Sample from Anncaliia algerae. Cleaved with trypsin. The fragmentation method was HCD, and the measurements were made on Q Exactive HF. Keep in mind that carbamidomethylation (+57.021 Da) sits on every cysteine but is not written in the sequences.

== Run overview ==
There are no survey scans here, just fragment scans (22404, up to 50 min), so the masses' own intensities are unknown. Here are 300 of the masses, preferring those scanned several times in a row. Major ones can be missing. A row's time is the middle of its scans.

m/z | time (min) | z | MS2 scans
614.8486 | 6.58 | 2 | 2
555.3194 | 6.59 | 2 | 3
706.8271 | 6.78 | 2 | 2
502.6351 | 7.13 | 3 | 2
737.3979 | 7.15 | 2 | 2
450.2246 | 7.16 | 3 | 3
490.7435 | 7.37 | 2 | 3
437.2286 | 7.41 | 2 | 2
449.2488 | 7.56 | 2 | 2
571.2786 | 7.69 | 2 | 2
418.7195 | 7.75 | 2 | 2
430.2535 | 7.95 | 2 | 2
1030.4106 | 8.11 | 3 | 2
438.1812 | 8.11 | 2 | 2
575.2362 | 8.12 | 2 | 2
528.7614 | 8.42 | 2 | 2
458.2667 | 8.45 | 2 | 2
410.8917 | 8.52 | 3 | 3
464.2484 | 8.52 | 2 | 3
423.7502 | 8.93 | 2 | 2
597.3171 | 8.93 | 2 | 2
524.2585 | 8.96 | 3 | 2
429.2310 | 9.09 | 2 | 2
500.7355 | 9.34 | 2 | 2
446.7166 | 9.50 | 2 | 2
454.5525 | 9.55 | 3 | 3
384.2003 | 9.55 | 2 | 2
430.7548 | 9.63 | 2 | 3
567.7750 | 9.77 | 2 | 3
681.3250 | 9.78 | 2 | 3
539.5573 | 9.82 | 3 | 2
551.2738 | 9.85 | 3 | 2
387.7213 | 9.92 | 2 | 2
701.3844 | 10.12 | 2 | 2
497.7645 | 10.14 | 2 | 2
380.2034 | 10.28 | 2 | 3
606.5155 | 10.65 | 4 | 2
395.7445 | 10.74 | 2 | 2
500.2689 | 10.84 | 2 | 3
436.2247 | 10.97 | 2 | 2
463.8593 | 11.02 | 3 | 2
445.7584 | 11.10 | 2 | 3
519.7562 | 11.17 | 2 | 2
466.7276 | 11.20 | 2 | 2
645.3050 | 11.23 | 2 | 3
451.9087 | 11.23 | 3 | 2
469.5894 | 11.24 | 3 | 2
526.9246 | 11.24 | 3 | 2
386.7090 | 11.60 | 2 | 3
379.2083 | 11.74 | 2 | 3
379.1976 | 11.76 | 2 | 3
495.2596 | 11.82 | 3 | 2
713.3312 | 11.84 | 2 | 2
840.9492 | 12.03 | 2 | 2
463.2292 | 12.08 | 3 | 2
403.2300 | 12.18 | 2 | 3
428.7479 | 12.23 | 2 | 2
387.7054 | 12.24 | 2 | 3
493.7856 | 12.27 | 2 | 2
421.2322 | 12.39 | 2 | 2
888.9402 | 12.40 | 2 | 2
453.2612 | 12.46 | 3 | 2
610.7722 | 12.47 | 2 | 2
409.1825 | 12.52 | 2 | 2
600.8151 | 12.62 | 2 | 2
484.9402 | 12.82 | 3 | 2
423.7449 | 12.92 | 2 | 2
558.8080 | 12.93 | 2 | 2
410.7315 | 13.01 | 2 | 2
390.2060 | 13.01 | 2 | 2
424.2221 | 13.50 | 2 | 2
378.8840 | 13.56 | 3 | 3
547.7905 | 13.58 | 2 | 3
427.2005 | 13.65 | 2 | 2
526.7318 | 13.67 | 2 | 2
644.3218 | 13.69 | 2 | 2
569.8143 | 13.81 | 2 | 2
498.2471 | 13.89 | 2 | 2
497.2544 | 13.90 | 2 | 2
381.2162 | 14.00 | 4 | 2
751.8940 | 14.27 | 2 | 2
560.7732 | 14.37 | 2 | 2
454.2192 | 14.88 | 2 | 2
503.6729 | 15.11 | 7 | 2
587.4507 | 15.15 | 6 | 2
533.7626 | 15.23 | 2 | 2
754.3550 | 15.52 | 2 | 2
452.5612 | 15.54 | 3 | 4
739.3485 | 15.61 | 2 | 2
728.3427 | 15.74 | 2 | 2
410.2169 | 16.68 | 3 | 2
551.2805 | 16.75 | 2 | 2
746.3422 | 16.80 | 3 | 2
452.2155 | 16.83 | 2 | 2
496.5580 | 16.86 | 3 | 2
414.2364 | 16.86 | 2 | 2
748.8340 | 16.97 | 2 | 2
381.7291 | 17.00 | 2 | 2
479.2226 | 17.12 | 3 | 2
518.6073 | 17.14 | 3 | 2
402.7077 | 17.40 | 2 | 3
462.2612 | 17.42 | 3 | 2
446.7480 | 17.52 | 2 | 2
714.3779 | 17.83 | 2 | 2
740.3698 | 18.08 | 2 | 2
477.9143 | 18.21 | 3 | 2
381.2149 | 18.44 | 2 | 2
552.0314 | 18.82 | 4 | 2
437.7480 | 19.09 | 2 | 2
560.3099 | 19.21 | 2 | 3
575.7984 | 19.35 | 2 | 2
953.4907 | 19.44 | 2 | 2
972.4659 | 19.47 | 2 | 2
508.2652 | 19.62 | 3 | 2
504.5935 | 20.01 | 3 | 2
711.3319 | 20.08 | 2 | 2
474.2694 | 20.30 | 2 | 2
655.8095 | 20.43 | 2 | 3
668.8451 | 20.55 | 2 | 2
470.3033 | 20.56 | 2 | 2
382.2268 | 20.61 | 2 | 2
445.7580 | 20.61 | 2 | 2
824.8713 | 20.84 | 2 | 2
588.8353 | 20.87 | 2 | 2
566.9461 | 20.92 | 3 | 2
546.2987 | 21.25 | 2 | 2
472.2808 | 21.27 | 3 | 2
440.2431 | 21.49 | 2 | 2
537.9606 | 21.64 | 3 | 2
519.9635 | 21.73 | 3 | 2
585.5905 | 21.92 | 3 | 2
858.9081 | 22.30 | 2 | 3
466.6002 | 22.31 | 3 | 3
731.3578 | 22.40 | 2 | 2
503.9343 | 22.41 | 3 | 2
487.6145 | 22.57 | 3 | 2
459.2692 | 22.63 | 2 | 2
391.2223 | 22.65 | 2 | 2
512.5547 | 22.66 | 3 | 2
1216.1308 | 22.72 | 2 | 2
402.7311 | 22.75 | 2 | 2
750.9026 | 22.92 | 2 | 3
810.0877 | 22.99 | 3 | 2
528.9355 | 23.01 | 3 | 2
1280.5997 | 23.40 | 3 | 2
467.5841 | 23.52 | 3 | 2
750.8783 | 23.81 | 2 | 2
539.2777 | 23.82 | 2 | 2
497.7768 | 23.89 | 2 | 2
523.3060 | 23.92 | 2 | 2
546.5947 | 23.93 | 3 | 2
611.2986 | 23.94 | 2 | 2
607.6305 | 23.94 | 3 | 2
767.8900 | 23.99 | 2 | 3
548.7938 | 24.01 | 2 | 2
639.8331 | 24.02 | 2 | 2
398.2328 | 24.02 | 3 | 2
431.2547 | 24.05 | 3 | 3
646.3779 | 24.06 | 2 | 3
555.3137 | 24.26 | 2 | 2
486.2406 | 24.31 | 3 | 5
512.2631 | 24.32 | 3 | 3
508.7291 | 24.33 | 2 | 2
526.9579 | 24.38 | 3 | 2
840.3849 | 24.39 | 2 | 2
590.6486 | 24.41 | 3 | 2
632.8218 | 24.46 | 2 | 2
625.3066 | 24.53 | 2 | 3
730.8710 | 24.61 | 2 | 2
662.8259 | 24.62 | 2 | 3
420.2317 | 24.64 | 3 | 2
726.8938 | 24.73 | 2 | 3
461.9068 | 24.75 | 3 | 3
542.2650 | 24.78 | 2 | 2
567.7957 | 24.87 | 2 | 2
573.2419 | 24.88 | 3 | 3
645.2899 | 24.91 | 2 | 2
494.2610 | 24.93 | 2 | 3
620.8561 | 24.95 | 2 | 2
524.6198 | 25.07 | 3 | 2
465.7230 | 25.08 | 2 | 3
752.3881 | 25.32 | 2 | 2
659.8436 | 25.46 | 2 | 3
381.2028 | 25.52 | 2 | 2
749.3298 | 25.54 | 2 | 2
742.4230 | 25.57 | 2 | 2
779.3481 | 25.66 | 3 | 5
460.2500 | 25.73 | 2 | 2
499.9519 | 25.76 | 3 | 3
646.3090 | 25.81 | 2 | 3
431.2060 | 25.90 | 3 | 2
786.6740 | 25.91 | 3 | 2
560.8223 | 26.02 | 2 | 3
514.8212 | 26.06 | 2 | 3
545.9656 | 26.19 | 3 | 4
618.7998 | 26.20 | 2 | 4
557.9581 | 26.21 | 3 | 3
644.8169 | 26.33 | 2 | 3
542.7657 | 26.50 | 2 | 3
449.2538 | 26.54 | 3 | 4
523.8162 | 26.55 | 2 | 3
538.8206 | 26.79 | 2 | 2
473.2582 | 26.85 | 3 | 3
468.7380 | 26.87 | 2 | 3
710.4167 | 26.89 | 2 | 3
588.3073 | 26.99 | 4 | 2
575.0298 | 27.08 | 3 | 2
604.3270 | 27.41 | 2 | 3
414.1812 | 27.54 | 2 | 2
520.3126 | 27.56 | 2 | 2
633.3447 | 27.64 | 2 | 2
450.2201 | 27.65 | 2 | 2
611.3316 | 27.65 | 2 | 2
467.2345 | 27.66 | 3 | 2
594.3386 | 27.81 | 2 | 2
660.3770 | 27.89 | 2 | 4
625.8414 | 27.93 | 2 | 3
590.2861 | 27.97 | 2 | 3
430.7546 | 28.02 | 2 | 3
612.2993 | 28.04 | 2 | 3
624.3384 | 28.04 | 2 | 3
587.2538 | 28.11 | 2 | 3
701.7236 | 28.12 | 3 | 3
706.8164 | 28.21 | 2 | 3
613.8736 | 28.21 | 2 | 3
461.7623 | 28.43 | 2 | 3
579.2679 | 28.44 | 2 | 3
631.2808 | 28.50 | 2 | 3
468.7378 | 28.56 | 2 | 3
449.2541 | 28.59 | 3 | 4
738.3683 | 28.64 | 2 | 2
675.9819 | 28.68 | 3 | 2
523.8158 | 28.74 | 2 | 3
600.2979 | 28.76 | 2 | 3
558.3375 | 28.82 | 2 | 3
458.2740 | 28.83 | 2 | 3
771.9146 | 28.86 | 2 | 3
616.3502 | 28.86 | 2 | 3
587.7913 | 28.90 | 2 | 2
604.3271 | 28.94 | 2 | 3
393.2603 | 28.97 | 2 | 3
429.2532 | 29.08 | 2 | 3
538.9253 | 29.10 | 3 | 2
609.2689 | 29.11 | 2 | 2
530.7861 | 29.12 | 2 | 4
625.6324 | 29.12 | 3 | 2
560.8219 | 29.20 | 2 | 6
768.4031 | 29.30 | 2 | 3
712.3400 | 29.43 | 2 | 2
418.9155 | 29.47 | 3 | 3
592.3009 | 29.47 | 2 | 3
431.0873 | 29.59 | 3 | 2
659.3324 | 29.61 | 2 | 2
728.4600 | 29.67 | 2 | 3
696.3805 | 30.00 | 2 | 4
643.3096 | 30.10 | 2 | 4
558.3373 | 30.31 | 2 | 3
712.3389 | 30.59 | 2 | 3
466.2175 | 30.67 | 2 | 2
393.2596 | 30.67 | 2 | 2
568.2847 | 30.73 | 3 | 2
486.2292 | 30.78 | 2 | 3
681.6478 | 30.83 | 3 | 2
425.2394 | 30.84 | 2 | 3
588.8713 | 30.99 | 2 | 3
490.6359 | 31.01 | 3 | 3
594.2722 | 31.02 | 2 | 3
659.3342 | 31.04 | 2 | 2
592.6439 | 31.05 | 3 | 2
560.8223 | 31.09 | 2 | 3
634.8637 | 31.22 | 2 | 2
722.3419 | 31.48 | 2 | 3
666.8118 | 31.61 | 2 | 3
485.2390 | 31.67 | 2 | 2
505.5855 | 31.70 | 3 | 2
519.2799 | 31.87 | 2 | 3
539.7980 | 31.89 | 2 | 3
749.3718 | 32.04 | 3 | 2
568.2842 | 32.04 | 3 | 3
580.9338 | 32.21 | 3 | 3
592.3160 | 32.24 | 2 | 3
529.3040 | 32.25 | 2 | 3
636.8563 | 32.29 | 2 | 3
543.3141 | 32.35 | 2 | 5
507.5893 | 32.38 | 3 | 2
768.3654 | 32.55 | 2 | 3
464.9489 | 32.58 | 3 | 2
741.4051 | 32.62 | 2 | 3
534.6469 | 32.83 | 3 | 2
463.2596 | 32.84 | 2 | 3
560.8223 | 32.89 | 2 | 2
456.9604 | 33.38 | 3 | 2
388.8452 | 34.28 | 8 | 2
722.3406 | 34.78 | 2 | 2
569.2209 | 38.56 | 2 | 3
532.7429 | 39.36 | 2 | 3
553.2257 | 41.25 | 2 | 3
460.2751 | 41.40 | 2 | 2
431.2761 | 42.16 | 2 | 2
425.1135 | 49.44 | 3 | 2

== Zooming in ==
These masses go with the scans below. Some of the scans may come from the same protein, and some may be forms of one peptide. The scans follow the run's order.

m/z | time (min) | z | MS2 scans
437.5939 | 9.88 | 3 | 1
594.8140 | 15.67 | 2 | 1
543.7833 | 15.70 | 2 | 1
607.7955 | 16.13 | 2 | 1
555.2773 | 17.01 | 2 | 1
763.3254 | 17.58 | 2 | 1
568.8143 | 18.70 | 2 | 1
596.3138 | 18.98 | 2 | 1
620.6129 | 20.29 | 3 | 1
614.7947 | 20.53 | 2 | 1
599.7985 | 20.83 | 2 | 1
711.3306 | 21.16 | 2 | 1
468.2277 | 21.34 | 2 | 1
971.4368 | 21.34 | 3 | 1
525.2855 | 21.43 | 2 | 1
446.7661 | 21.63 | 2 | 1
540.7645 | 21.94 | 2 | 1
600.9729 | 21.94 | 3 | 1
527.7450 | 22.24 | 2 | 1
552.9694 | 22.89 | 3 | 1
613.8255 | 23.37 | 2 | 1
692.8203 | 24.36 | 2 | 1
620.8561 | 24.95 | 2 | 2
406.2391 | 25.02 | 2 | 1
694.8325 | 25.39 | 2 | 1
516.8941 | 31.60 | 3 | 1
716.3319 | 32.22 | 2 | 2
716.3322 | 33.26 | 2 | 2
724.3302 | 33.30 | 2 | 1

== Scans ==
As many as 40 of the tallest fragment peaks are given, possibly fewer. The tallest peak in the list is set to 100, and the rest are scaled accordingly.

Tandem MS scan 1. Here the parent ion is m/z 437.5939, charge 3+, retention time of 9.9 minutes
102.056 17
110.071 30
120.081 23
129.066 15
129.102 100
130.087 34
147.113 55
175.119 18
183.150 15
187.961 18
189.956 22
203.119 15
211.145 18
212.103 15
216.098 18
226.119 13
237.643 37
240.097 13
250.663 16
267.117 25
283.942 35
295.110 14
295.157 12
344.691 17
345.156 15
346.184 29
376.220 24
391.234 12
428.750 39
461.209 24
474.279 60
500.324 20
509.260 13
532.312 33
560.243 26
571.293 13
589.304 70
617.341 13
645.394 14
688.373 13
Rank 1: KPLIEETPQKK
Certainty: low
Source protein: Coatomer subunit delta (H312_00828, A0A059F3C4), if the peptide is right
Matched peaks: 102.06 is imm(E), 129.10 is y1-H2O, 130.09 is y1-NH3, 147.11 is y1, 250.66 is y4 2+, 500.32 is y4

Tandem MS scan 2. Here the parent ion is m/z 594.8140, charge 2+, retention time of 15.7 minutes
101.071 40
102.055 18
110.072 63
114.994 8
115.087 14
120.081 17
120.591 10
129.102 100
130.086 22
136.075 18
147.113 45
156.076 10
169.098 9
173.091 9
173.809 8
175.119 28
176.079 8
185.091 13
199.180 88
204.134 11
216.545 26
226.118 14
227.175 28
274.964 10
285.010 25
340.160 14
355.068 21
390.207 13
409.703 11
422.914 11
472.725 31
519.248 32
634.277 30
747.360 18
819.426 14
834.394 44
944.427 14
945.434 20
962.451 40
Rank 1: IIQSLDESQR
Certainty: high
Source protein: Importin N-terminal domain-containing protein (H312_01005, A0A059F3A9)
Matched peaks: 101.07 is imm(Q), 102.06 is imm(E), 175.12 is y1, 199.18 is a2, 227.18 is b2, 390.21 is y3, 472.73 is y8-H2O 2+, 519.25 is y4, 634.28 is y5, 747.36 is y6, 834.39 is y7, 945.43 is y8-NH3, 962.45 is y8

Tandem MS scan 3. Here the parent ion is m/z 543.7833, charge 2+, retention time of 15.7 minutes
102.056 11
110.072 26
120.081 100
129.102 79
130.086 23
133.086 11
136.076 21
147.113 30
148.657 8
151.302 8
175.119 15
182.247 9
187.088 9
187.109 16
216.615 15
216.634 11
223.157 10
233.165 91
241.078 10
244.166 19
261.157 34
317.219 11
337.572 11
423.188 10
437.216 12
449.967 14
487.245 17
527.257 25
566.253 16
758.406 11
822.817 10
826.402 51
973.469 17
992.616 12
Rank 1: LFGEIHENK
Certainty: high
Source protein: asparagine--tRNA ligase (H312_01055, A0A059F2Z9)
Matched peaks: 102.06 is imm(E), 110.07 is imm(H), 120.08 is imm(F), 129.10 is y1-H2O, 130.09 is y1-NH3, 147.11 is y1, 233.17 is a2, 261.16 is b2, 437.22 is internal-GEIH, 487.25 is y8 2+, 527.26 is y4, 826.40 is b7, 973.47 is y8

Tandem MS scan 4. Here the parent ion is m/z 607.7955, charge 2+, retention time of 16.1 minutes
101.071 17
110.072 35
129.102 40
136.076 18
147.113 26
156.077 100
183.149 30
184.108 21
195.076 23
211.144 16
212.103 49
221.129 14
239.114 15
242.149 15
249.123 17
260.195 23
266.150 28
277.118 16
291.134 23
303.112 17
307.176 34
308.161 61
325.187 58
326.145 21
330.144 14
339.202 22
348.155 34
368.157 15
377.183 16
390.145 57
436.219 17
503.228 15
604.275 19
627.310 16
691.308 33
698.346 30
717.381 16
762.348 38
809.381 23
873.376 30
Rank 1: NPLQASTISM[+15.9949]H
Certainty: high
Source protein: Core Histone H2A/H2B/H3 domain-containing protein (H312_03115, A0A059EXP7)
Matched peaks: 101.07 is imm(Q), 110.07 is imm(H), 156.08 is y1, 183.15 is internal-PL-CO, 184.11 is a2, 195.08 is b2-NH3, 211.14 is internal-PL, 212.10 is b2, 239.11 is y2-CH4SO, 242.15 is internal-LQ, 303.11 is y2, 307.18 is b3-H2O, 308.16 is b3-NH3, 325.19 is b3, 326.15 is y3-CH4SO, 339.20 is internal-PLQ, 390.15 is y3, 436.22 is b4-NH3, 503.23 is y4, 604.28 is y5, 627.31 is y6-CH4SO, 691.31 is y6, 698.35 is y7-CH4SO, 762.35 is y7, 873.38 is y8-NH3

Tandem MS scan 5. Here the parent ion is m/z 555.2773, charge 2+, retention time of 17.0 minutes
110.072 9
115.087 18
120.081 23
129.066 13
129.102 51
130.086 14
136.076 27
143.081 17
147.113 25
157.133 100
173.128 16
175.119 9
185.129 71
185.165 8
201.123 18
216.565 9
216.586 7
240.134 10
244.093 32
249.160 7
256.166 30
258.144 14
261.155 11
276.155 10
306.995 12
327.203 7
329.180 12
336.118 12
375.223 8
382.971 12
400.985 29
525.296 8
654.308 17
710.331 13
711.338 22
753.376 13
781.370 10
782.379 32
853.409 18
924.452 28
Rank 1: AGDLVEYTNK
Certainty: high
Source protein: Core Histone H2A/H2B/H3 domain-containing protein (H312_03115, A0A059EXP7)
Matched peaks: 129.07 is b2, 129.10 is y1-H2O, 130.09 is y1-NH3, 136.08 is imm(Y), 147.11 is y1, 244.09 is b3, 261.16 is y2, 654.31 is y5, 753.38 is y6

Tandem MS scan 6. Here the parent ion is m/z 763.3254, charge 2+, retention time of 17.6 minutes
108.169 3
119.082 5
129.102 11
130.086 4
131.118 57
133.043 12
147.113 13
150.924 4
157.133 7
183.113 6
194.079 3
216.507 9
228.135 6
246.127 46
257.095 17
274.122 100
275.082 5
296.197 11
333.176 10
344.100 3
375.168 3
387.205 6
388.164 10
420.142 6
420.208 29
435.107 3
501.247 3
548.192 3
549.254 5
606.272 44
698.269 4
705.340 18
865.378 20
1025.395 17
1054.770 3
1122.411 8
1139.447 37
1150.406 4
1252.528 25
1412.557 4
Rank 1: LCINCCVGESGEK
Certainty: high
Source protein: 60S ribosomal protein L11 (H312_03536, A0A059EWL0)
Matched peaks: 129.10 is y1-H2O, 130.09 is y1-NH3, 133.04 is imm(C(cam)), 147.11 is y1, 228.14 is internal-IN, 246.13 is a2, 274.12 is b2, 275.08 is internal-NC, 333.18 is y3, 387.21 is b3, 388.16 is internal-CIN, 420.21 is y4, 501.25 is b4, 548.19 is internal-CINC, 549.25 is y5, 606.27 is y6, 698.27 is y12-NH3 2+, 705.34 is y7, 865.38 is y8, 1025.40 is y9, 1122.41 is y10-NH3, 1139.45 is y10, 1252.53 is y11, 1412.56 is y12

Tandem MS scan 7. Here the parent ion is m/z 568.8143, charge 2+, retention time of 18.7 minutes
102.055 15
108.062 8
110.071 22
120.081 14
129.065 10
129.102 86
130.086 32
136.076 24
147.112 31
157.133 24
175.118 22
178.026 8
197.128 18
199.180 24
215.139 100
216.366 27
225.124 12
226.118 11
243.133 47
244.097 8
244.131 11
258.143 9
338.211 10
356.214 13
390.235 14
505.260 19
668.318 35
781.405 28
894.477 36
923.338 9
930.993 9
Rank 1: EILLYDKDK
Certainty: high
Source protein: Uncharacterized protein (H312_02190, A0A059EZY1)
Matched peaks: 102.06 is a1, 129.10 is y1-H2O, 130.09 is y1-NH3, 136.08 is imm(Y), 147.11 is y1, 215.14 is a2, 225.12 is b2-H2O, 243.13 is b2, 244.13 is y2-H2O, 338.21 is b3-H2O, 356.21 is b3, 390.24 is y3, 505.26 is y4, 668.32 is y5, 781.41 is y6, 894.48 is y7

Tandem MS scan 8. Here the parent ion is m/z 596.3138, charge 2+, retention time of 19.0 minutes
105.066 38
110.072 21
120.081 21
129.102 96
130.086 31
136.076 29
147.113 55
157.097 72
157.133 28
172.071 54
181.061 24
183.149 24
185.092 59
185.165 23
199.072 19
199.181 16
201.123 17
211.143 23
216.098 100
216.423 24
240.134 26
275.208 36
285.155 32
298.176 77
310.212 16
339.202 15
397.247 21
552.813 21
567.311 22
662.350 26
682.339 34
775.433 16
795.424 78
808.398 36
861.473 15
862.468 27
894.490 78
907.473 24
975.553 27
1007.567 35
Rank 1: GNLVDSSSLTAK
Certainty: fairly high
Source protein: Uncharacterized protein (H312_00609, A0A059F4S3)
Matched peaks: 129.10 is y1-H2O, 130.09 is y1-NH3, 147.11 is y1, 172.07 is b2, 201.12 is y2-NH3, 285.16 is b3, 808.40 is y8, 907.47 is y9

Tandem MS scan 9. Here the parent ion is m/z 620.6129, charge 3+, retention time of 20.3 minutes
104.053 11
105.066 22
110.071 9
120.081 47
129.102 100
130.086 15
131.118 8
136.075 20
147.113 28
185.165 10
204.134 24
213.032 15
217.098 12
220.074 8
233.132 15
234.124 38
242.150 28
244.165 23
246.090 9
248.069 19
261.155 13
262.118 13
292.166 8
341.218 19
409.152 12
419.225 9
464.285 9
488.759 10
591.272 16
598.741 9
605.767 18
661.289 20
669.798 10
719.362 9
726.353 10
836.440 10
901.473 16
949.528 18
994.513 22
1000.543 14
Rank 1: NFM[+15.9949]IQGGDFDKGDGTGGK
Certainty: high
Source protein: Peptidyl-prolyl cis-trans isomerase (H312_02792, A0A059EY03)
Matched peaks: 104.05 is imm(M), 120.08 is imm(F), 129.10 is y1-H2O, 130.09 is y1-NH3, 147.11 is y1, 204.13 is y2, 234.12 is a2, 242.15 is internal-IQ, 261.16 is y3, 262.12 is b2, 409.15 is b3, 419.23 is y5, 591.27 is y7, 605.77 is y13 2+, 661.29 is y14-NH3 2+, 669.80 is y14 2+, 719.36 is y8

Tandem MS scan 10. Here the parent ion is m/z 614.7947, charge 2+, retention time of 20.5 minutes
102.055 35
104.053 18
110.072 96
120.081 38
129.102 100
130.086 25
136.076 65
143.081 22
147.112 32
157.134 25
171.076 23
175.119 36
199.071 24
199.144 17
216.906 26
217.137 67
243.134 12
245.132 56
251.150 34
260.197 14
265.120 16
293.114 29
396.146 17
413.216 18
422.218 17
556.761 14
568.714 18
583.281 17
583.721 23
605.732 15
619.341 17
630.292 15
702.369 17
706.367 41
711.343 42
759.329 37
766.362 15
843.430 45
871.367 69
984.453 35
Rank 1: MLICGASAYSR
Certainty: high
Source protein: Serine hydroxymethyltransferase (H312_01249, A0A059F249)
Matched peaks: 104.05 is imm(M), 136.08 is imm(Y), 175.12 is y1, 217.14 is a2, 245.13 is b2, 583.28 is y5, 711.34 is y7, 871.37 is y8, 984.45 is y9

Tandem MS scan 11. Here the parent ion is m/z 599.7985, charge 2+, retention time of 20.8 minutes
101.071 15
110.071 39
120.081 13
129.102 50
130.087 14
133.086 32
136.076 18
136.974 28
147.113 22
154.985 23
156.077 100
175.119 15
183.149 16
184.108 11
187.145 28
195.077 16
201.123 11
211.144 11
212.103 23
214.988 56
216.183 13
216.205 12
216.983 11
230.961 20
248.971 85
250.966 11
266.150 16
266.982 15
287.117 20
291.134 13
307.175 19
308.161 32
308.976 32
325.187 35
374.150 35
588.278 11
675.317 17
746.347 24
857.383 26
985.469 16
Relative to scan 4, the neutral mass is about 15.99 Da lighter. The peaks in common include that scan's b2, b3 and y1. Moved by the same mass: that scan's y2 to 287.12, y3 to 374.15, y5 to 588.28, y6 to 675.32, y7 to 746.35.
Rank 1: NPLQASTISMH
Certainty: high
Source protein: Core Histone H2A/H2B/H3 domain-containing protein (H312_03115, A0A059EXP7)
Matched peaks: 101.07 is imm(Q), 110.07 is imm(H), 156.08 is y1, 183.15 is internal-PL-CO, 184.11 is a2, 195.08 is b2-NH3, 201.12 is internal-IS, 211.14 is internal-PL, 212.10 is b2, 287.12 is y2, 307.18 is b3-H2O, 308.16 is b3-NH3, 325.19 is b3, 374.15 is y3, 588.28 is y5, 675.32 is y6, 746.35 is y7, 857.38 is y8-NH3

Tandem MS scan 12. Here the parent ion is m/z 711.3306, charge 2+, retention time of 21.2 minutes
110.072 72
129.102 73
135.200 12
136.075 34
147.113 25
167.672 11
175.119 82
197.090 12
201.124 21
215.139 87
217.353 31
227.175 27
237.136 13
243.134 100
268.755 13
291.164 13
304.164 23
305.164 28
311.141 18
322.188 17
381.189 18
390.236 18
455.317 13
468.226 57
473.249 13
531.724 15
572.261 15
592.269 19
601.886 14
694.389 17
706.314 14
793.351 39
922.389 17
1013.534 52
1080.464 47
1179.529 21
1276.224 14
Rank 1: LEVGTESNWDGSK
Certainty: high
Source protein: Hydroxymethylglutaryl-CoA synthase (H312_00316, A0A059F4S5)
Matched peaks: 129.10 is y1-H2O, 147.11 is y1, 215.14 is a2, 243.13 is b2, 291.16 is y3, 531.72 is y10-H2O 2+, 592.27 is y5, 706.31 is y6, 793.35 is y7, 922.39 is y8, 1080.46 is y10, 1179.53 is y11

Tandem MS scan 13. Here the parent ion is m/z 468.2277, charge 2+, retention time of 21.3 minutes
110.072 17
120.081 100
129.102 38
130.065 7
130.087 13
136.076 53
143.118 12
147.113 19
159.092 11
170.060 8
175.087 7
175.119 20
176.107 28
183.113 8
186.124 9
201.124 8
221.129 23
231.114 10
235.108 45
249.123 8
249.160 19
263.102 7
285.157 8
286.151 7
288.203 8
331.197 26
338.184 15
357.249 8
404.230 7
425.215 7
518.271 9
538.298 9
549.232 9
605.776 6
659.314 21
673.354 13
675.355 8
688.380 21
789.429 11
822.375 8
Rank 1: DFGDGLPSK
Certainty: low
Source protein: Uncharacterized protein (H312_00609, A0A059F4S3), if the peptide is right
Matched peaks: 120.08 is imm(F), 129.10 is y1-H2O, 130.09 is y1-NH3, 147.11 is y1, 235.11 is a2, 263.10 is b2, 331.20 is y3, 673.35 is y7

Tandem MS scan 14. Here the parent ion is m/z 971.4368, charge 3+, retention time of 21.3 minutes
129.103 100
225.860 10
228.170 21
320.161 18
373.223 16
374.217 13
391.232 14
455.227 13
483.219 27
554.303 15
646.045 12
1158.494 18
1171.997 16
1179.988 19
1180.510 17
Rank 1: KVEVPHAGSMCDLLWSDPDNINGWGD
Certainty: low
Source protein: Serine/threonine-protein phosphatase (H312_01501, A0A059F1X5), if the peptide is right
Matched peaks: 228.17 is b2, 1172.00 is y21-NH3 2+, 1180.51 is y21 2+

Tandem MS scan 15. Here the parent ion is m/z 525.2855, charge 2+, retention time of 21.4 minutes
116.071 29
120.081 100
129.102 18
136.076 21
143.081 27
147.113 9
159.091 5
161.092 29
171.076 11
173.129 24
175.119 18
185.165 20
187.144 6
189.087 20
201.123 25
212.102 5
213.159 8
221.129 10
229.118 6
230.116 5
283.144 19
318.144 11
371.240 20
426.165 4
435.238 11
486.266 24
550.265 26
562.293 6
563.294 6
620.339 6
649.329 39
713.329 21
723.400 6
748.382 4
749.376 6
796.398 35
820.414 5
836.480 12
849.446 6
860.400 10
Rank 1: SLTQWTSVK
Certainty: fairly high
Source protein: asparagine--tRNA ligase (H312_01055, A0A059F2Z9)
Matched peaks: 129.10 is y1-H2O, 147.11 is y1, 159.09 is imm(W), 173.13 is a2, 201.12 is b2, 620.34 is y5, 849.45 is y7

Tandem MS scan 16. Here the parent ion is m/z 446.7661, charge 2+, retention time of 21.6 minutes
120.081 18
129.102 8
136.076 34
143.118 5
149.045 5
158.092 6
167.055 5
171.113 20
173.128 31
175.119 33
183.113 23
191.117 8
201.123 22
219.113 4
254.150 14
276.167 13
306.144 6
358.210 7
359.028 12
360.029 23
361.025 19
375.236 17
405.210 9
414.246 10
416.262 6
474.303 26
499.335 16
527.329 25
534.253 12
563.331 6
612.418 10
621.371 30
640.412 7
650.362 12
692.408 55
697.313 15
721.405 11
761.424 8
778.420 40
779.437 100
Rank 1: ISAFVTVR
Certainty: high
Source protein: 60S ribosomal protein L11 (H312_03536, A0A059EWL0)
Matched peaks: 120.08 is imm(F), 158.09 is y1-NH3, 173.13 is a2, 175.12 is y1, 183.11 is b2-H2O, 191.12 is internal-AF-CO, 201.12 is b2, 219.11 is internal-AF, 254.15 is b3-H2O, 306.14 is internal-SAF, 358.21 is y3-NH3, 375.24 is y3, 405.21 is internal-SAFV, 474.30 is y4, 621.37 is y5, 692.41 is y6, 761.42 is y7-H2O, 779.44 is y7

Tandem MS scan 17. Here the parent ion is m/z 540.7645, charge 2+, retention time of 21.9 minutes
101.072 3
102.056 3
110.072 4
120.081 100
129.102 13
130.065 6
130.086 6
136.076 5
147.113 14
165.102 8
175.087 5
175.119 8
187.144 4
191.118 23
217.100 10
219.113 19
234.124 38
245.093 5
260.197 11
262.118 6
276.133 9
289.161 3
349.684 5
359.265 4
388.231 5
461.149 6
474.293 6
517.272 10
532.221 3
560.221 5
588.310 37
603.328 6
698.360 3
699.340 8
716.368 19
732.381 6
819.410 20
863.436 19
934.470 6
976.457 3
Rank 1: NFSEEDVLK
Certainty: high
Source protein: Serine hydroxymethyltransferase (H312_01249, A0A059F249)
Matched peaks: 102.06 is imm(E), 120.08 is imm(F), 129.10 is y1-H2O, 130.09 is y1-NH3, 147.11 is y1, 234.12 is a2, 245.09 is b2-NH3, 260.20 is y2, 262.12 is b2, 359.27 is y3, 461.15 is internal-SEED, 474.29 is y4, 732.38 is y6, 819.41 is y7

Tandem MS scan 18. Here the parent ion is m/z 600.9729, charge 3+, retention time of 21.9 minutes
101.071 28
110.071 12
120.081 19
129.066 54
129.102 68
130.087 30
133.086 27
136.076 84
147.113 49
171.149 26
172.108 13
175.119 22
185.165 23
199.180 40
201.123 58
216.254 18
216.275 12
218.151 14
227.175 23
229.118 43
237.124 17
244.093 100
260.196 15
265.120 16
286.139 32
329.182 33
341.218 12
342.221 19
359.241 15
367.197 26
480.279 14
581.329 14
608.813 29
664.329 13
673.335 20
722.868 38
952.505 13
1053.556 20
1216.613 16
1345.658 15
Compared with scan 5, the neutral mass is about 691.36 Da heavier. The peaks in common include scan 5's b2, b3 and y1. Moved by the same mass: that scan's y2 to 952.51 (y8 here), y5 to 1345.66 (y11 here).
Rank 1: AGDLVEYTNKETIGYK
Certainty: high
Source protein: Core Histone H2A/H2B/H3 domain-containing protein (H312_03115, A0A059EXP7)
Matched peaks: 101.07 is a2, 129.07 is b2, 129.10 is y1-H2O, 130.09 is y1-NH3, 136.08 is imm(Y), 147.11 is y1, 201.12 is internal-DL-CO, 229.12 is internal-DL, 237.12 is internal-YT-CO, 244.09 is b3, 265.12 is internal-YT, 286.14 is internal-GDL, 367.20 is y3, 480.28 is y4, 581.33 is y5, 608.81 is y10 2+, 664.33 is y11-H2O 2+, 673.34 is y11 2+, 722.87 is y12 2+, 952.51 is y8, 1053.56 is y9, 1216.61 is y10, 1345.66 is y11

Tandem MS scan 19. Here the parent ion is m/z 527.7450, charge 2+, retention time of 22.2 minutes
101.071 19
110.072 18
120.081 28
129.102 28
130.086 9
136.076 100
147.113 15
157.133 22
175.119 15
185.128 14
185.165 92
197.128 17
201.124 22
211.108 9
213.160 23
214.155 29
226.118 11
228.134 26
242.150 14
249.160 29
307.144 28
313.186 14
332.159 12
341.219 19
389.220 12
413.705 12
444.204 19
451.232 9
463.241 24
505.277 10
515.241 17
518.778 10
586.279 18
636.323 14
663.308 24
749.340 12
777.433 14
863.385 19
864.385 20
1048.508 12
Rank 1: EVYPDFER
Certainty: low
Source protein: asparagine--tRNA ligase (H312_01055, A0A059F2Z9), if the peptide is right
Matched peaks: 120.08 is imm(F), 136.08 is imm(Y), 175.12 is y1, 201.12 is a2, 211.11 is b2-H2O, 332.16 is y5 2+, 451.23 is y3, 663.31 is y5

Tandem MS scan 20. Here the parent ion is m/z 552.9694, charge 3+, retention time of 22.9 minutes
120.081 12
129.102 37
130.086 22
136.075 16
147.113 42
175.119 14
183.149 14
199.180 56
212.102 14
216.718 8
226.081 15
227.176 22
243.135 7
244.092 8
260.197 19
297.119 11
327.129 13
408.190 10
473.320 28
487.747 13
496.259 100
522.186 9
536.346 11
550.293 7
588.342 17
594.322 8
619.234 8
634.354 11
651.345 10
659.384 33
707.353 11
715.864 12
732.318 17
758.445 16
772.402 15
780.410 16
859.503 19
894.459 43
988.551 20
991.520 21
Rank 1: ILENAQETVADGLRK
Certainty: high
Source protein: Uncharacterized protein (H312_00867, A0A059F3X5)
Matched peaks: 129.10 is y1-H2O, 130.09 is y1-NH3, 147.11 is y1, 199.18 is a2, 226.08 is internal-EN-H2O, 227.18 is b2, 243.14 is internal-LE, 244.09 is internal-EN, 473.32 is y4, 550.29 is y10-NH3 2+, 588.34 is y5, 594.32 is y11 2+, 651.35 is y12 2+, 659.38 is y6, 707.35 is y13-NH3 2+, 715.86 is y13 2+, 758.45 is y7, 772.40 is y14 2+, 859.50 is y8, 988.55 is y9

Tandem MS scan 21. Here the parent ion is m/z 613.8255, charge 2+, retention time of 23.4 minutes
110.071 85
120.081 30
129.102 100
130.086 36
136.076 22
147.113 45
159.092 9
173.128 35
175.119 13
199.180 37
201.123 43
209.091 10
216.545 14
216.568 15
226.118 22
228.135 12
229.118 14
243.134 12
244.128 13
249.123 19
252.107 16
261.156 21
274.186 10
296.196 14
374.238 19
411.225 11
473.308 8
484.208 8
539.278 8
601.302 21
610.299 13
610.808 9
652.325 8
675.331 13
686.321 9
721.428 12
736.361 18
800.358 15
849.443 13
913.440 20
Rank 1: LSILNM[+15.9949]GAYTK
Certainty: high
Source protein: asparagine--tRNA ligase (H312_01055, A0A059F2Z9)
Matched peaks: 129.10 is y1-H2O, 130.09 is y1-NH3, 136.08 is imm(Y), 147.11 is y1, 173.13 is a2, 201.12 is b2, 296.20 is b3-H2O, 411.23 is y3, 539.28 is y5, 686.32 is y6, 736.36 is y7-CH4SO, 800.36 is y7, 849.44 is y8-CH4SO, 913.44 is y8

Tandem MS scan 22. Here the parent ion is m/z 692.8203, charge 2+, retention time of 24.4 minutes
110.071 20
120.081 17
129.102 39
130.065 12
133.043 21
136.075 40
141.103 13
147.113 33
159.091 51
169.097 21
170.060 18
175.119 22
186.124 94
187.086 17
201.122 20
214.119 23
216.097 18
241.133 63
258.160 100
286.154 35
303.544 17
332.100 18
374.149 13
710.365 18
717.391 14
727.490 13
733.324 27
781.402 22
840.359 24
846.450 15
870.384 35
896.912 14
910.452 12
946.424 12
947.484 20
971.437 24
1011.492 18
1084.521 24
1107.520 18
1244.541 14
Rank 1: NVCTEAGM[+15.9949]FALR
Certainty: high
Source protein: AAA+ ATPase domain-containing protein (H312_01822, A0A059F184)
Matched peaks: 120.08 is imm(F), 133.04 is imm(C(cam)), 175.12 is y1, 186.12 is a2, 214.12 is b2, 374.15 is b3, 710.37 is y6, 781.40 is y7, 846.45 is y8-CH4SO, 910.45 is y8, 1011.49 is y9, 1107.52 is y10-CH4SO

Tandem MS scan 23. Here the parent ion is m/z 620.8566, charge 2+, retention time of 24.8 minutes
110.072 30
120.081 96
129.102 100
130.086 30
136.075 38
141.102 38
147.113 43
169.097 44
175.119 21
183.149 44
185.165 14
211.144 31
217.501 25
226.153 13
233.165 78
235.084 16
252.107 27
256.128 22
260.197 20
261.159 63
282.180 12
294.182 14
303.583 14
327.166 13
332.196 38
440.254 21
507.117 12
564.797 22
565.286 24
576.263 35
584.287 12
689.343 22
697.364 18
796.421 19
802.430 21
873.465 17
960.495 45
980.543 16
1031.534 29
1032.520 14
Rank 1: FIAIVLENHGK
Certainty: high
Source protein: Probable threonine--tRNA ligase, cytoplasmic (H312_02839, A0A059EYF6)
Matched peaks: 110.07 is imm(H), 120.08 is imm(F), 129.10 is y1-H2O, 130.09 is y1-NH3, 147.11 is y1, 233.17 is a2, 261.16 is b2, 332.20 is b3, 584.29 is y5, 697.36 is y6, 796.42 is y7, 980.54 is y9

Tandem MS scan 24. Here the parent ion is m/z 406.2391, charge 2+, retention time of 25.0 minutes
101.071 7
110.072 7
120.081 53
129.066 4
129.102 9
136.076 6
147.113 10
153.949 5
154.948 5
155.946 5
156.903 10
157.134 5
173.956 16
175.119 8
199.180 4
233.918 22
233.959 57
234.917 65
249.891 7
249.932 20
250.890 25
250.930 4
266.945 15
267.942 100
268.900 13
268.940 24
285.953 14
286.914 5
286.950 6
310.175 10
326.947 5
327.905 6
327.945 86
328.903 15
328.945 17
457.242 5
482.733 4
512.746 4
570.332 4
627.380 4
Rank 1: GALIFYK
Certainty: medium
Source protein: Serine hydroxymethyltransferase (H312_01249, A0A059F249), if the peptide is right
Matched peaks: 101.07 is a2, 120.08 is imm(F), 129.07 is b2, 129.10 is y1-H2O, 136.08 is imm(Y), 147.11 is y1, 310.18 is y2, 457.24 is y3, 570.33 is y4

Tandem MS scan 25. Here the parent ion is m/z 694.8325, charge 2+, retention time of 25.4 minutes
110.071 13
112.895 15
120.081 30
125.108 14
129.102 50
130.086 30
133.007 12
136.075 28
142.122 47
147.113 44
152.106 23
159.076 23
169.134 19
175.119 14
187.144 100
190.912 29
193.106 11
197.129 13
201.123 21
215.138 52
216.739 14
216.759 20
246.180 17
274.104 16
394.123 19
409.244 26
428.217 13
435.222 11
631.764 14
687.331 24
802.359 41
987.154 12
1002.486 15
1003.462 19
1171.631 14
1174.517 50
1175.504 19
Rank 1: LTGDSIDYDYVK
Certainty: high
Source protein: Serine hydroxymethyltransferase (H312_01249, A0A059F249)
Matched peaks: 129.10 is y1-H2O, 130.09 is y1-NH3, 136.08 is imm(Y), 147.11 is y1, 159.08 is internal-TG, 187.14 is a2, 197.13 is b2-H2O, 201.12 is internal-SI, 215.14 is b2, 246.18 is y2, 274.10 is internal-TGD, 394.12 is internal-DYD, 409.24 is y3, 687.33 is y5, 802.36 is y6, 1002.49 is y8, 1174.52 is y10

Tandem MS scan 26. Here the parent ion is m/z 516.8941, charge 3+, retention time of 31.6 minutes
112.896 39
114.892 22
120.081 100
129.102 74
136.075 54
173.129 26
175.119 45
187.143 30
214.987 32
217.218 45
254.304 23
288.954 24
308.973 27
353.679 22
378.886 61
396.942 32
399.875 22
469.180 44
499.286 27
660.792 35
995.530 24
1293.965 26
Rank 1: none found

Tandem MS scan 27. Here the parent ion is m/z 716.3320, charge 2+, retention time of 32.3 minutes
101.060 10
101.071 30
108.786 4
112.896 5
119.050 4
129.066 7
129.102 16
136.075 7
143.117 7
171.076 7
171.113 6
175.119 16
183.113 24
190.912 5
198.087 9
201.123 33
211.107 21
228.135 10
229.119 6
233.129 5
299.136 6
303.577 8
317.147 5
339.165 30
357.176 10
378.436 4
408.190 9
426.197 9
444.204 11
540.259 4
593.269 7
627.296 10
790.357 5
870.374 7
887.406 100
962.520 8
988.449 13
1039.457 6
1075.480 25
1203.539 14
Rank 1: EVQSTPYSSMFR
Certainty: high
Source protein: Core Histone H2A/H2B/H3 domain-containing protein (H312_03115, A0A059EXP7)
Matched peaks: 101.07 is imm(Q), 136.08 is imm(Y), 175.12 is y1, 201.12 is a2, 211.11 is b2-H2O, 228.14 is internal-VQ, 229.12 is b2, 299.14 is internal-QST-H2O, 317.15 is internal-QST, 339.17 is b3-H2O, 357.18 is b3, 426.20 is b4-H2O, 444.20 is b4, 540.26 is y4, 593.27 is y10-H2O 2+, 627.30 is y5, 790.36 is y6, 870.37 is y7-NH3, 887.41 is y7, 988.45 is y8, 1075.48 is y9, 1203.54 is y10

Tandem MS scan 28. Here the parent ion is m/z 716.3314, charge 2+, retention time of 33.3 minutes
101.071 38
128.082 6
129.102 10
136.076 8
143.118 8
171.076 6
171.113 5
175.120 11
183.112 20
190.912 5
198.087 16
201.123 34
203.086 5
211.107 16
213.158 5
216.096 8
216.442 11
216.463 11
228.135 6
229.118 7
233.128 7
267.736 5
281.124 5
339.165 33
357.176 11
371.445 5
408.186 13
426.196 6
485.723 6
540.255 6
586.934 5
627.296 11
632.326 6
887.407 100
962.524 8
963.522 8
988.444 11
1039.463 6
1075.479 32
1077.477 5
The same precursor as scan 27. The peaks in common include scan 27's b2, b3, y1, y4, y5, y7, y8 and y9.
Rank 1: EVQSTPYSSMFR
Certainty: high
Source protein: Core Histone H2A/H2B/H3 domain-containing protein (H312_03115, A0A059EXP7)
Matched peaks: 101.07 is imm(Q), 136.08 is imm(Y), 175.12 is y1, 198.09 is internal-QS-H2O, 201.12 is a2, 211.11 is b2-H2O, 216.10 is internal-QS, 228.14 is internal-VQ, 229.12 is b2, 339.17 is b3-H2O, 357.18 is b3, 426.20 is b4-H2O, 485.72 is y8-H2O 2+, 540.26 is y4, 627.30 is y5, 887.41 is y7, 988.44 is y8, 1075.48 is y9

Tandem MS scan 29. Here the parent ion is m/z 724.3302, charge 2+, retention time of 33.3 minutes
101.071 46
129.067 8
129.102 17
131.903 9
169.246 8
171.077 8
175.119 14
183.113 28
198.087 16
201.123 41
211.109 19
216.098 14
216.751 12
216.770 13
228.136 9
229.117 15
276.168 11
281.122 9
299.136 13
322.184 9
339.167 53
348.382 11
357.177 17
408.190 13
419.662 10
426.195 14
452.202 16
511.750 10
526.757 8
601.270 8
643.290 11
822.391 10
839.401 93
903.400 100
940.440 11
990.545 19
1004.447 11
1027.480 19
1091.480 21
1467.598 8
Relative to scan 27, the neutral mass is about 16.00 Da heavier. Recurring here: scan 27's b2, b3 and y1. Shifted by that mass: scan 27's y5 to 643.29, y7 to 903.40, y8 to 1004.45, y9 to 1091.48.
Rank 1: EVQSTPYSSM[+15.9949]FR
Certainty: high
Source protein: Core Histone H2A/H2B/H3 domain-containing protein (H312_03115, A0A059EXP7)
Matched peaks: 101.07 is imm(Q), 175.12 is y1, 198.09 is internal-QS-H2O, 201.12 is a2, 211.11 is b2-H2O, 216.10 is internal-QS, 228.14 is internal-VQ, 229.12 is b2, 322.18 is y2, 339.17 is b3-H2O, 357.18 is b3, 426.20 is b4-H2O, 452.20 is y7 2+, 601.27 is y10-H2O 2+, 643.29 is y5, 839.40 is y7-CH4SO, 903.40 is y7, 1004.45 is y8, 1027.48 is y9-CH4SO, 1091.48 is y9

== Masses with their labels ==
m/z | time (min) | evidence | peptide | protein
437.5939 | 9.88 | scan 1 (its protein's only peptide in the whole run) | KPLIEETPQKK (uncertain) | Coatomer subunit delta (A0A059F3C4), if the peptide is right (rests on one peptide)
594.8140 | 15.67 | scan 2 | IIQSLDESQR | Importin N-terminal domain-containing protein (A0A059F3A9)
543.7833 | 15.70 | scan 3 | LFGEIHENK | asparagine--tRNA ligase (A0A059F2Z9)
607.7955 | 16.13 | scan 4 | NPLQASTISM[+15.9949]H | Core Histone H2A/H2B/H3 domain-containing protein (A0A059EXP7)
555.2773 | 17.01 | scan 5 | AGDLVEYTNK | Core Histone H2A/H2B/H3 domain-containing protein (A0A059EXP7)
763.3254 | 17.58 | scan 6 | LCINCCVGESGEK | 60S ribosomal protein L11 (A0A059EWL0)
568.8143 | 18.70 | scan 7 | EILLYDKDK | Uncharacterized protein (A0A059EZY1)
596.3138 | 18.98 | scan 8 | GNLVDSSSLTAK | Uncharacterized protein (A0A059F4S3)
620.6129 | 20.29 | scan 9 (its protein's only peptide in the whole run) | NFM[+15.9949]IQGGDFDKGDGTGGK | Peptidyl-prolyl cis-trans isomerase (A0A059EY03) (rests on one peptide)
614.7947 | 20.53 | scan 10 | MLICGASAYSR | Serine hydroxymethyltransferase (A0A059F249)
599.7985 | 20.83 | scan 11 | NPLQASTISMH | Core Histone H2A/H2B/H3 domain-containing protein (A0A059EXP7)
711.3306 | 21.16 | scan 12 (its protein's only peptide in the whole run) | LEVGTESNWDGSK | Hydroxymethylglutaryl-CoA synthase (A0A059F4S5) (rests on one peptide)
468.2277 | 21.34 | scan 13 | DFGDGLPSK (only a guess) | Uncharacterized protein (A0A059F4S3), if the peptide is right
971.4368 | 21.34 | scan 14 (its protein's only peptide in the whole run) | KVEVPHAGSMCDLLWSDPDNINGWGD (uncertain) | Serine/threonine-protein phosphatase (A0A059F1X5), if the peptide is right (rests on one peptide)
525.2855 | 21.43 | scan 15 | SLTQWTSVK | asparagine--tRNA ligase (A0A059F2Z9)
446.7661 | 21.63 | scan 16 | ISAFVTVR | 60S ribosomal protein L11 (A0A059EWL0)
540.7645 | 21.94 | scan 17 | NFSEEDVLK | Serine hydroxymethyltransferase (A0A059F249)
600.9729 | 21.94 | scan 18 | AGDLVEYTNKETIGYK | Core Histone H2A/H2B/H3 domain-containing protein (A0A059EXP7)
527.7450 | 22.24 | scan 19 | EVYPDFER (uncertain) | asparagine--tRNA ligase (A0A059F2Z9), if the peptide is right
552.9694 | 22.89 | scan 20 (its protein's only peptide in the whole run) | ILENAQETVADGLRK | Uncharacterized protein (A0A059F3X5) (rests on one peptide)
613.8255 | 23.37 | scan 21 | LSILNM[+15.9949]GAYTK | asparagine--tRNA ligase (A0A059F2Z9)
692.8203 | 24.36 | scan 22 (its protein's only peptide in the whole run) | NVCTEAGM[+15.9949]FALR | AAA+ ATPase domain-containing protein (A0A059F184) (rests on one peptide)
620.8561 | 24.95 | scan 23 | FIAIVLENHGK | Probable threonine--tRNA ligase, cytoplasmic (A0A059EYF6)
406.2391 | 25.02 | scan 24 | GALIFYK (uncertain) | Serine hydroxymethyltransferase (A0A059F249), if the peptide is right
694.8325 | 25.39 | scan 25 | LTGDSIDYDYVK | Serine hydroxymethyltransferase (A0A059F249)
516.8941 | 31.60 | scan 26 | not assigned | -
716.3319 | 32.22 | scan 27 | EVQSTPYSSMFR | Core Histone H2A/H2B/H3 domain-containing protein (A0A059EXP7)
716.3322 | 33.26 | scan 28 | EVQSTPYSSMFR | Core Histone H2A/H2B/H3 domain-containing protein (A0A059EXP7)
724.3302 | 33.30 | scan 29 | EVQSTPYSSM[+15.9949]FR | Core Histone H2A/H2B/H3 domain-containing protein (A0A059EXP7)

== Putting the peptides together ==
- Scans 3, 15 and 21: 3 peptides of asparagine--tRNA ligase (H312_01055, A0A059F2Z9). These scans cover residues 18-28 and 80-97 of its 446 residues. Scan 19 may belong here too.
- Scans 4, 5, 11, 18, 27, 28 and 29: 4 peptides of Core Histone H2A/H2B/H3 domain-containing protein (H312_03115, A0A059EXP7). These scans cover residues 37-48, 62-72 and 89-104 of its 140 residues.
- Scans 6 and 16: 2 peptides of 60S ribosomal protein L11 (H312_03536, A0A059EWL0). These scans cover residues 17-29 and 65-72 of its 174 residues.
- Scans 10, 17 and 25: 3 peptides of Serine hydroxymethyltransferase (H312_01249, A0A059F249). These scans cover residues 157-168, 178-188 and 387-395 of its 457 residues. Scan 24 may belong here too.